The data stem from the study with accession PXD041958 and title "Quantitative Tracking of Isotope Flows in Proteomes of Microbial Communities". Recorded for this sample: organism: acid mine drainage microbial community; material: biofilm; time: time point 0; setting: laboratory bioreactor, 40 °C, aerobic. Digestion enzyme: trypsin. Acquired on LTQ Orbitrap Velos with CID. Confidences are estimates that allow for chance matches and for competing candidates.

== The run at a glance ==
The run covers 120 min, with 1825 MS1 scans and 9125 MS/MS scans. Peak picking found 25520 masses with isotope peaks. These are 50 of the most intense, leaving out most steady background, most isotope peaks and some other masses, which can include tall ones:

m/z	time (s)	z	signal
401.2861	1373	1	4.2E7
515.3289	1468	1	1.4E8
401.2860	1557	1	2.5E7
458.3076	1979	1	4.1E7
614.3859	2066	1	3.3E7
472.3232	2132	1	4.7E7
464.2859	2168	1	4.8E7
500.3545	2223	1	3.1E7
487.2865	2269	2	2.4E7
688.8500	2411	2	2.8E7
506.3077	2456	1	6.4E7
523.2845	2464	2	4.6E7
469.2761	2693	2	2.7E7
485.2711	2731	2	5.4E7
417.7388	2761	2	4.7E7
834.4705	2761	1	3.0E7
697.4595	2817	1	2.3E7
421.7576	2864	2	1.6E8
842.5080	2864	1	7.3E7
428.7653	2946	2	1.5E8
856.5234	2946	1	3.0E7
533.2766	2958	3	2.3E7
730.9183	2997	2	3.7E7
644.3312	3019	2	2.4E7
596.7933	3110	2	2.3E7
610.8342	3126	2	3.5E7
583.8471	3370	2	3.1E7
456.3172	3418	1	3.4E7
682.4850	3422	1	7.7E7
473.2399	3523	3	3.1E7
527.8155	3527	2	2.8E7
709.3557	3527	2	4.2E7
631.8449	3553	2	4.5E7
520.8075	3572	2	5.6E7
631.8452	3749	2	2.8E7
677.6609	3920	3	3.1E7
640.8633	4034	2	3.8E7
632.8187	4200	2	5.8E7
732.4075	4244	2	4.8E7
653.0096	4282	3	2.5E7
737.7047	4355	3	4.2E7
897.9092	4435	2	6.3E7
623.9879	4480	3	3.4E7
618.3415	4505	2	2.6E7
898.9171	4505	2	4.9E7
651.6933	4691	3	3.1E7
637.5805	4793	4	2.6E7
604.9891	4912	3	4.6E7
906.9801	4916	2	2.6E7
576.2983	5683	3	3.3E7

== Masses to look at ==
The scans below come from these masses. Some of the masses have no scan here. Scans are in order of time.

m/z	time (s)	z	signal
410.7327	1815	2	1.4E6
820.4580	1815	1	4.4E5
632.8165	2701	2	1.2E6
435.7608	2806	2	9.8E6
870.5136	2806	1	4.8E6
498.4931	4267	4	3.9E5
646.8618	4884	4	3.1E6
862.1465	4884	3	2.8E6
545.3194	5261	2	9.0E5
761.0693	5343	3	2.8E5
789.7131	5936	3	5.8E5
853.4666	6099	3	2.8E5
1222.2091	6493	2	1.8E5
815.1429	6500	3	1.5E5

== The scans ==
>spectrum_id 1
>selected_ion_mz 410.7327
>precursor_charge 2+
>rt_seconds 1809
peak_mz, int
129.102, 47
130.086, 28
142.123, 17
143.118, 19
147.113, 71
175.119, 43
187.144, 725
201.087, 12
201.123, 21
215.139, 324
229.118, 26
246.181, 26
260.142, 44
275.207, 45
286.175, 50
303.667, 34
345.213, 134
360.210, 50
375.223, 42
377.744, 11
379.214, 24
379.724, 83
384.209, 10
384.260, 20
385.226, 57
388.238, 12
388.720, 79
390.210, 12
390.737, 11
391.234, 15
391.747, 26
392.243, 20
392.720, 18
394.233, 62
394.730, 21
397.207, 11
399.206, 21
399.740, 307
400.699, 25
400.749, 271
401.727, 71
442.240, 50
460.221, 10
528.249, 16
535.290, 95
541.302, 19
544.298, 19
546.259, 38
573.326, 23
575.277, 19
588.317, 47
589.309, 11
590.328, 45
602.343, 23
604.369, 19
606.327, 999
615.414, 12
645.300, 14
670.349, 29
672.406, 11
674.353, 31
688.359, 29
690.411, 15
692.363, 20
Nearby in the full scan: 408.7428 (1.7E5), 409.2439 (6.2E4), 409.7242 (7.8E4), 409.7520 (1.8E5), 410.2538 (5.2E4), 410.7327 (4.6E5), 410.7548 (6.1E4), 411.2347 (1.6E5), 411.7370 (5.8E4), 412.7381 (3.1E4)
Annotation: {"y1 +K": 147.113, "y2 +K": 275.207, "y4 +EM": 535.290, "y5 +A": 606.327, "y5^2": 303.667, "y6^2 +L": 360.210, "b2 +TL": 215.139, "b3 +A": 286.175, "b5 +EM": 546.259, "b6 +K": 674.353, "y1-H2O": 129.102, "y1-NH3": 130.086, "y3-H2O": 388.238, "y5-H2O": 588.317, "b4-H2O": 397.207, "b5-H2O": 528.249, "a2": 187.144, "precursor-H2O^2": 401.727, "internal-AE": 201.087, "internal-MK": 260.142, "internal-AEMK": 460.221}
Rank 1: TLAEMKK (confidence 95%)

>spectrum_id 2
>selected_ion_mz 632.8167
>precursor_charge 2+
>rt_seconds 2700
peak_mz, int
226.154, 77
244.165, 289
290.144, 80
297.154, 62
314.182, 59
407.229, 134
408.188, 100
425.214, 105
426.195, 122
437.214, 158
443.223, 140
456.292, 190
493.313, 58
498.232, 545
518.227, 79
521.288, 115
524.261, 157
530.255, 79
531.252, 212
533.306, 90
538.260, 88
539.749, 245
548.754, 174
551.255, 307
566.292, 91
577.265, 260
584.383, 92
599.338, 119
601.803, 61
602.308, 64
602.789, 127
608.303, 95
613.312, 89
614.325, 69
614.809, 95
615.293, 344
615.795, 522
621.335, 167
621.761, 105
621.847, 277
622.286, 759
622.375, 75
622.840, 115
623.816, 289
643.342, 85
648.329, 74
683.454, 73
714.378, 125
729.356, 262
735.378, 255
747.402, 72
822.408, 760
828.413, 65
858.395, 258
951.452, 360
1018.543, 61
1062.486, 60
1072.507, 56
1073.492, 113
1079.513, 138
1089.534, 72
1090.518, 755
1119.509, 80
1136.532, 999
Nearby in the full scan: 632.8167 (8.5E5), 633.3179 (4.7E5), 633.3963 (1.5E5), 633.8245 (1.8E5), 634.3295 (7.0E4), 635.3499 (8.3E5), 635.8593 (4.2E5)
Annotation: {"y2 +DR": 290.144, "y3 +F": 437.214, "y4 +N": 551.255, "y5 +A": 622.286, "y6 +I": 735.378, "y7 +S": 822.408, "y8 +E": 951.452, "y9 +Q": 1079.513, "y10 +G": 1136.532, "b3 +KGQ": 314.182, "b4 +E": 443.223, "b5 +S": 530.255, "b6 +I": 643.342, "b7 +A": 714.378, "b8 +N": 828.413, "b10 +FD": 1090.518, "y9-NH3": 1062.486, "y9-H2O^2": 531.252, "y10-NH3": 1119.509, "b3-NH3": 297.154, "b4-H2O": 425.214, "b4-NH3": 426.195, "b10-H2O": 1072.507, "b10-NH3": 1073.492, "precursor-H2O^2": 623.816}
Rank 1: KGQESIANFDR (confidence 99%)

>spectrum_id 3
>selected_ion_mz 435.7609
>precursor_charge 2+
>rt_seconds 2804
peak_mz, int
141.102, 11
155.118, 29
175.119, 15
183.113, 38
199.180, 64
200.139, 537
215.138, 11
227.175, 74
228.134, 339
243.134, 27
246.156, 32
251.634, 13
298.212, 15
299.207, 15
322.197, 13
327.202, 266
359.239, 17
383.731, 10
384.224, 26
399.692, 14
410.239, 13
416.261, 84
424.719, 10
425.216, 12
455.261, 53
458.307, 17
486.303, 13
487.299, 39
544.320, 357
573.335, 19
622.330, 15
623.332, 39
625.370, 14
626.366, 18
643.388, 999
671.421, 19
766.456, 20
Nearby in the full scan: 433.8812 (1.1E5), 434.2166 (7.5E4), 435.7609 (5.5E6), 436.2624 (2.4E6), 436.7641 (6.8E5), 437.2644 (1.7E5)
Annotation: {"y1 +R": 175.119, "y2 +A": 246.156, "y3 +L": 359.239, "y4 +G": 416.261, "y5 +A": 487.299, "y6 +G": 544.320, "y7 +V": 643.388, "y7^2": 322.197, "b2 +NI": 228.134, "b3 +V": 327.202, "b4 +G": 384.224, "b5 +A": 455.261, "b7 +GL": 625.370, "y7-NH3": 626.366, "a2": 200.139, "a3": 299.207}
Rank 1: NIVGAGLAR (confidence 99%)

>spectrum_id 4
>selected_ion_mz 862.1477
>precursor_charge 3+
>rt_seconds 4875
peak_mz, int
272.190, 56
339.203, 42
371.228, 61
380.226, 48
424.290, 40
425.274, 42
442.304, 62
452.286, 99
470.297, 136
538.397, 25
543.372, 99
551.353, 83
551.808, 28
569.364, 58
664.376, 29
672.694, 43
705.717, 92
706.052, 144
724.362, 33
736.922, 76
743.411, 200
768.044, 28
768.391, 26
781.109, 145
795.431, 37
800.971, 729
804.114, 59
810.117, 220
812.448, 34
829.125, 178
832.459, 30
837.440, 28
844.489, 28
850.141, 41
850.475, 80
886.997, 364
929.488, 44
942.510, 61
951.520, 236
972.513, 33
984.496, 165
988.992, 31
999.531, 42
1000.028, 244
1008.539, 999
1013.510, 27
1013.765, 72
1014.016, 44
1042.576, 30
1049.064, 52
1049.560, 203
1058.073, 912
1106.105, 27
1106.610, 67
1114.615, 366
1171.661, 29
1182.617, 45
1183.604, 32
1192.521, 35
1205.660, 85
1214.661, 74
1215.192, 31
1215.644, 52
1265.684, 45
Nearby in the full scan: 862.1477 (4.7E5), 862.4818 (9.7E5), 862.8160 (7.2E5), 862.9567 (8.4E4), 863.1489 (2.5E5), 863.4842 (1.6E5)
Annotation: {"y4": 543.372, "y4^2": 272.190, "y6^2 +TD": 380.226, "y9^2 +ITE": 551.808, "y13^2": 736.922, "y14^2 +K": 800.971, "y16^2 +GD": 886.997, "y17^2 +Q[Deamidated]": 951.520, "y18^2 +N": 1008.539, "y19^2 +V": 1058.073, "y20^2 +L": 1114.615, "y21^3 +L": 781.109, "y22^2 +S": 1214.661, "y22^3": 810.117, "y23^3 +G": 829.125, "b5": 470.297, "b6 +V": 569.364, "b8 +NQ[Deamidated]": 812.448, "b10 +GD": 984.496, "b23^2": 1205.660, "y8-NH3": 972.513, "y17-H2O^2": 942.510, "y18-H2O^2": 999.531, "y18-NH3^2": 1000.028, "y19-H2O^2": 1049.064, "y19-NH3^2": 1049.560, "y20-NH3^2": 1106.105, "b4-H2O": 339.203, "b5-H2O": 452.286, "b6-H2O": 551.353, "b8-NH3": 795.431, "a5": 442.304, "internal-GSLL": 371.228, "y20-NH3^2+i": 1106.610}
Rank 1: VGSLLVNQ[Deamidated]GDKTVGIITETDIVRR (confidence 98%)

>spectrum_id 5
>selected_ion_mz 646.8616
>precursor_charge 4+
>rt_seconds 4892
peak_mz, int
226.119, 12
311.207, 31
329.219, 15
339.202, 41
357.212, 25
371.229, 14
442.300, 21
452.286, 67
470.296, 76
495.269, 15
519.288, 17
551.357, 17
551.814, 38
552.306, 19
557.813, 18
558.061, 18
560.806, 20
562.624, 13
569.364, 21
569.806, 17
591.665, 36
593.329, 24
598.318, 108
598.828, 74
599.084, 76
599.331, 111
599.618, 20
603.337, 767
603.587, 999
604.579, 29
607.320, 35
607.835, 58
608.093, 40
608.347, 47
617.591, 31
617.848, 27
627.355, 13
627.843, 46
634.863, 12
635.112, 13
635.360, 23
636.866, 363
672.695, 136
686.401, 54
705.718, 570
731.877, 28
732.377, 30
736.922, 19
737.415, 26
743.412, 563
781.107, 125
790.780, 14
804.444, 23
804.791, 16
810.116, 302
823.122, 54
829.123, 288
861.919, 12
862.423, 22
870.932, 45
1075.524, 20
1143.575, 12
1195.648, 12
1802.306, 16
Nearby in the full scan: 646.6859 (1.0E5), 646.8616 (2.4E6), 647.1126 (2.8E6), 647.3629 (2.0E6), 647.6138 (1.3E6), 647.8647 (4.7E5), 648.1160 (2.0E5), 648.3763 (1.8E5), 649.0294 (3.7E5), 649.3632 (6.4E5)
The same neutral mass as scan 4, in a different charge state and at about the same time. Recurring here: that scan's b5, b6, y9^2, y13^2, y21^3, y22^3 and y23^3.
Annotation: {"y8^2": 495.269, "y9^2 +I": 551.814, "y11^2 +GI": 636.866, "y12^2 +V": 686.401, "y13^2 +T": 736.922, "y16^3 +GDK": 591.665, "y18^3 +NQ[Deamidated]": 672.695, "y19^3 +V": 705.718, "y20^3 +L": 743.412, "y21^3 +L": 781.107, "y22^3 +S": 810.116, "y22^4": 607.835, "y23^3 +G": 829.123, "b4": 357.212, "b5 +L": 470.296, "b6 +V": 569.364, "b12^2": 607.320, "b3-H2O": 226.119, "b4-H2O": 339.202, "b5-H2O": 452.286, "b6-H2O": 551.357, "b12-H2O^2": 598.318, "a4": 329.219, "a5": 442.300, "internal-GSLL": 371.229}
Rank 1: VGSLLVNQ[Deamidated]GDKTVGIITETDIVRR (confidence 60%); else VGSLLVN[Deamidated]QGDKTVGIITETDIVRR (confidence 35%)

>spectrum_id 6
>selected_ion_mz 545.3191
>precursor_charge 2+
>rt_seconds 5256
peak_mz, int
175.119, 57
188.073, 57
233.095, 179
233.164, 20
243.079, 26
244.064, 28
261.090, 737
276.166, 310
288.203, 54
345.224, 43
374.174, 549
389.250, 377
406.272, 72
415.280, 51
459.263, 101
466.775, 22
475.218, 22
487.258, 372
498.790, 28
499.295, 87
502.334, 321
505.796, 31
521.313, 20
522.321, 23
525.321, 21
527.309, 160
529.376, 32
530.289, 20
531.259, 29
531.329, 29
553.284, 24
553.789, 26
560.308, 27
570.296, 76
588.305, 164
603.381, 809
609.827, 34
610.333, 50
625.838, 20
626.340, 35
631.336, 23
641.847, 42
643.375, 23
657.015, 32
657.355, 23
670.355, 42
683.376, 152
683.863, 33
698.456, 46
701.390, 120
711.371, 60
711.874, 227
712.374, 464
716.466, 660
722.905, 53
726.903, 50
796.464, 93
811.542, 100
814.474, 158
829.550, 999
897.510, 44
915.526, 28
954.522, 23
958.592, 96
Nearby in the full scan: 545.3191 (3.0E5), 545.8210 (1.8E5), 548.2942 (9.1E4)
Annotation: {"y1 +R": 175.119, "y2 +T": 276.166, "y3 +L": 389.250, "y4 +I": 502.334, "y5 +T": 603.381, "y6 +L": 716.466, "y7 +I": 829.550, "y7^2": 415.280, "y8 +Q[Deamidated]": 958.592, "b2 +MQ[Deamidated]": 261.090, "b3 +I": 374.174, "b4 +L": 487.258, "b5 +T": 588.305, "b6 +I": 701.390, "b7 +L": 814.474, "b8 +T": 915.526, "y6-H2O": 698.456, "y7-H2O": 811.542, "y7-H2O^2": 406.272, "b2-H2O": 243.079, "b2-NH3": 244.064, "b5-H2O": 570.296, "b6-H2O": 683.376, "b7-H2O": 796.464, "b8-H2O": 897.510, "a2": 233.095, "a4": 459.263, "a5": 560.308}
Rank 1: MQ[Deamidated]ILTILTR (confidence 95%)

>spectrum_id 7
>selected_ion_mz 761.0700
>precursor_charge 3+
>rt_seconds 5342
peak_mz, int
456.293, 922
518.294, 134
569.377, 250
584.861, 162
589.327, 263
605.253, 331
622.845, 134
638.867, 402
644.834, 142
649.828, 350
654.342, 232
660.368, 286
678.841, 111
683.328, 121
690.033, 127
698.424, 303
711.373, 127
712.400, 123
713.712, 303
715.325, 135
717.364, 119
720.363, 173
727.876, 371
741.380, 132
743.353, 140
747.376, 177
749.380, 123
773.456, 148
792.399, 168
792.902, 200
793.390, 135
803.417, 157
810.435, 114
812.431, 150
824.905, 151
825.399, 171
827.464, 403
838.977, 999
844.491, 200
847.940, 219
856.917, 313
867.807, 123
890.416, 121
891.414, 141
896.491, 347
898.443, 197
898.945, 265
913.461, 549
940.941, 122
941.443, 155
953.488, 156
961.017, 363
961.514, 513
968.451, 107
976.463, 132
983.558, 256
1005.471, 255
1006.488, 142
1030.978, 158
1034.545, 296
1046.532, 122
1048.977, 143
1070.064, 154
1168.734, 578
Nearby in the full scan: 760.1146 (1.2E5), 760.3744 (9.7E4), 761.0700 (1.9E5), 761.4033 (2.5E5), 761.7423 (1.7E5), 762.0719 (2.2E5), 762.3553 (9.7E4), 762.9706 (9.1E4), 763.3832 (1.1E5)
Annotation: {"y4": 456.293, "y5 +L": 569.377, "y6 +E": 698.424, "y7 +E": 827.464, "y9 +GV": 983.558, "y12^2 +PPV": 638.867, "y13^2 +F": 712.400, "y15^2 +PR": 838.977, "y16^2 +D": 896.491, "y17^2 +E": 961.017, "y18^2 +F": 1034.545, "y18^3": 690.033, "y19^2 +A": 1070.064, "y19^3": 713.712, "b6": 605.253, "b9 +PRF": 1005.471, "b12^2 +PPV": 649.828, "b14^2 +GV": 727.876, "b15^2 +E": 792.399, "b16^2 +E": 856.917, "b17^2 +L": 913.461, "y7-NH3": 810.435, "b15^2+i": 792.902, "y17^2+i": 961.514}
Rank 1: AAAFEDPRFPPVGVEELPALR (confidence 99%)

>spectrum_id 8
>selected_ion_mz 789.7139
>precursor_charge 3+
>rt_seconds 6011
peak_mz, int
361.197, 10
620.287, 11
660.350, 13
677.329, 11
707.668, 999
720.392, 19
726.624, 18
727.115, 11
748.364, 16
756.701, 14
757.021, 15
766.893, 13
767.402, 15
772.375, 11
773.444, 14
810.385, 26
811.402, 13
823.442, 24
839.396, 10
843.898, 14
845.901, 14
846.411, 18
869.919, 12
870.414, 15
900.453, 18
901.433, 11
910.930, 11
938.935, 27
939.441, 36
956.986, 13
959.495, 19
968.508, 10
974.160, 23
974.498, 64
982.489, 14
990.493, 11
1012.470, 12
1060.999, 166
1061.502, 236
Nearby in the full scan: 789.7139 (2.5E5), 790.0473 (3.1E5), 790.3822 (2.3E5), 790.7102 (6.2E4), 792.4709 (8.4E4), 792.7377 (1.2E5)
Annotation: {"y15^2": 810.385, "y16^2 +A": 845.901, "y18^2 +GE": 938.935, "y19^2 +F": 1012.470, "y20^2 +P": 1060.999, "y20^3": 707.668, "b6": 677.329, "b7 +A": 748.364, "y16^2+i": 846.411, "y18^2+i": 939.441, "y20^2+i": 1061.502}
Rank 1: VFPFGEAPQ[Deamidated]AFHALETGDFTGK (confidence 40%)

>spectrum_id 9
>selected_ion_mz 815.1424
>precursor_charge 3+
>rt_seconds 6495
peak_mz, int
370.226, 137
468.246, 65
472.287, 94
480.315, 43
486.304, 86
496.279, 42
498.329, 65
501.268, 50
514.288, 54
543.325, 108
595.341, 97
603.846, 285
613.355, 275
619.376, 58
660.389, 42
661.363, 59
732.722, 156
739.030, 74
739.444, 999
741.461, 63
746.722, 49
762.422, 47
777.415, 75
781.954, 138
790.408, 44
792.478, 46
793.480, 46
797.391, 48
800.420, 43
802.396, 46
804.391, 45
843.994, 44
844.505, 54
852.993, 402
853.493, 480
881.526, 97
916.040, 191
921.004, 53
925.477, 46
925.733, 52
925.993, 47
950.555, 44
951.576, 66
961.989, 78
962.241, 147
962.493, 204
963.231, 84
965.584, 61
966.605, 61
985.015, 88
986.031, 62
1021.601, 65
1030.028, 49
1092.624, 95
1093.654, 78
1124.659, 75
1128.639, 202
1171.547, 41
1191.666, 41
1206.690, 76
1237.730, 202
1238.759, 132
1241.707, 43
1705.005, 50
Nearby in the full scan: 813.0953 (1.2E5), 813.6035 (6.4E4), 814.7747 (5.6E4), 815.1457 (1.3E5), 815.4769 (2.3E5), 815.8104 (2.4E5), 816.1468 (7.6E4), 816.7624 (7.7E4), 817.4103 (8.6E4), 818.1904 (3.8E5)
Annotation: {"y4": 486.304, "y5 +G": 543.325, "y7 +PV": 739.444, "y7^2": 370.226, "y9 +AA": 881.526, "y12 +PDL": 1206.690, "y12^2": 603.846, "y13^2 +L": 660.389, "y18^2": 916.040, "y19^2 +V": 965.584, "b5": 514.288, "b6 +V": 613.355, "b11": 1124.659, "b12 +L": 1237.730, "b17": 1705.005, "y8-H2O": 792.478, "b5-H2O": 496.279, "b6-H2O": 595.341, "internal-PDLAA": 468.246, "y8-H2O+i": 793.480}
Rank 1: EGITIVPSTLLLPDLAAPVGPLTR (confidence 90%)

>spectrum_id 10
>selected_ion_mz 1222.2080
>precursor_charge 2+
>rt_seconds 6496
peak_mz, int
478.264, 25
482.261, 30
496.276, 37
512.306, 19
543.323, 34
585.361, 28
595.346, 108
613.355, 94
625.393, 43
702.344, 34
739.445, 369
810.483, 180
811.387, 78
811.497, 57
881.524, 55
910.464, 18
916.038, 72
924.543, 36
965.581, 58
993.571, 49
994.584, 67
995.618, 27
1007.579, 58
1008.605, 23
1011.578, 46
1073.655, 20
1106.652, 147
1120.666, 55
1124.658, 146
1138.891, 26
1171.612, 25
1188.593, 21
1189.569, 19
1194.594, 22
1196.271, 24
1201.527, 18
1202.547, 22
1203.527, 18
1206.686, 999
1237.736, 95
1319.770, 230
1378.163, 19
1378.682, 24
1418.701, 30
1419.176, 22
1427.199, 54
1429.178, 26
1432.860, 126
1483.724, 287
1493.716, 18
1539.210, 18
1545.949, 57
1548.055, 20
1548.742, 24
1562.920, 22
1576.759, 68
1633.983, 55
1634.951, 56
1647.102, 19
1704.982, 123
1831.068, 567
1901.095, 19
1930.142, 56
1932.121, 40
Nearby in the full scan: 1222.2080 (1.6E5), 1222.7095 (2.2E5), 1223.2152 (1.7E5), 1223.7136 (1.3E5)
Same neutral mass as scan 9, at another charge and at about the same time. Recurring here: scan 9's b12, b17, y5, y7, y9, y12, y18^2 and y19^2.
Annotation: {"y5": 543.323, "y7 +PV": 739.445, "y8 +A": 810.483, "y9 +A": 881.524, "y12 +PDL": 1206.686, "y13 +L": 1319.770, "y14 +L": 1432.860, "y15 +L": 1545.949, "y18 +PST": 1831.068, "y18^2": 916.038, "y19 +V": 1930.142, "y19^2": 965.581, "b6": 613.355, "b10": 1011.578, "b11 +L": 1124.658, "b12 +L": 1237.736, "b15 +PDL": 1562.920, "b17 +AA": 1704.982, "b19 +PV": 1901.095, "y22-NH3^2": 1120.666, "b5-H2O": 496.276, "b6-H2O": 595.346, "b10-H2O": 993.571, "b11-H2O": 1106.652, "a6": 585.361, "internal-PSTLL": 512.306, "internal-PSTLLL": 625.393}
Rank 1: EGITIVPSTLLLPDLAAPVGPLTR (confidence 90%)

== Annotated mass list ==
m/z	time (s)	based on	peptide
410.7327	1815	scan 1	TLAEMKK
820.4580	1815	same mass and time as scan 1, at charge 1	TLAEMKK
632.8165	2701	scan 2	KGQESIANFDR
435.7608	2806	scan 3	NIVGAGLAR
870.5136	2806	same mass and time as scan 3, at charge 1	NIVGAGLAR
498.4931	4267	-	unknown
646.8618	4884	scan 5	VGSLLVNQ[Deamidated]GDKTVGIITETDIVRR (site uncertain)
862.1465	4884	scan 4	VGSLLVNQ[Deamidated]GDKTVGIITETDIVRR
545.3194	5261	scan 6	MQ[Deamidated]ILTILTR
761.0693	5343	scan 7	AAAFEDPRFPPVGVEELPALR
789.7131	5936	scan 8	VFPFGEAPQ[Deamidated]AFHALETGDFTGK (only a guess)
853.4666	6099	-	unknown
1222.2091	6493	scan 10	EGITIVPSTLLLPDLAAPVGPLTR
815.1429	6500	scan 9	EGITIVPSTLLLPDLAAPVGPLTR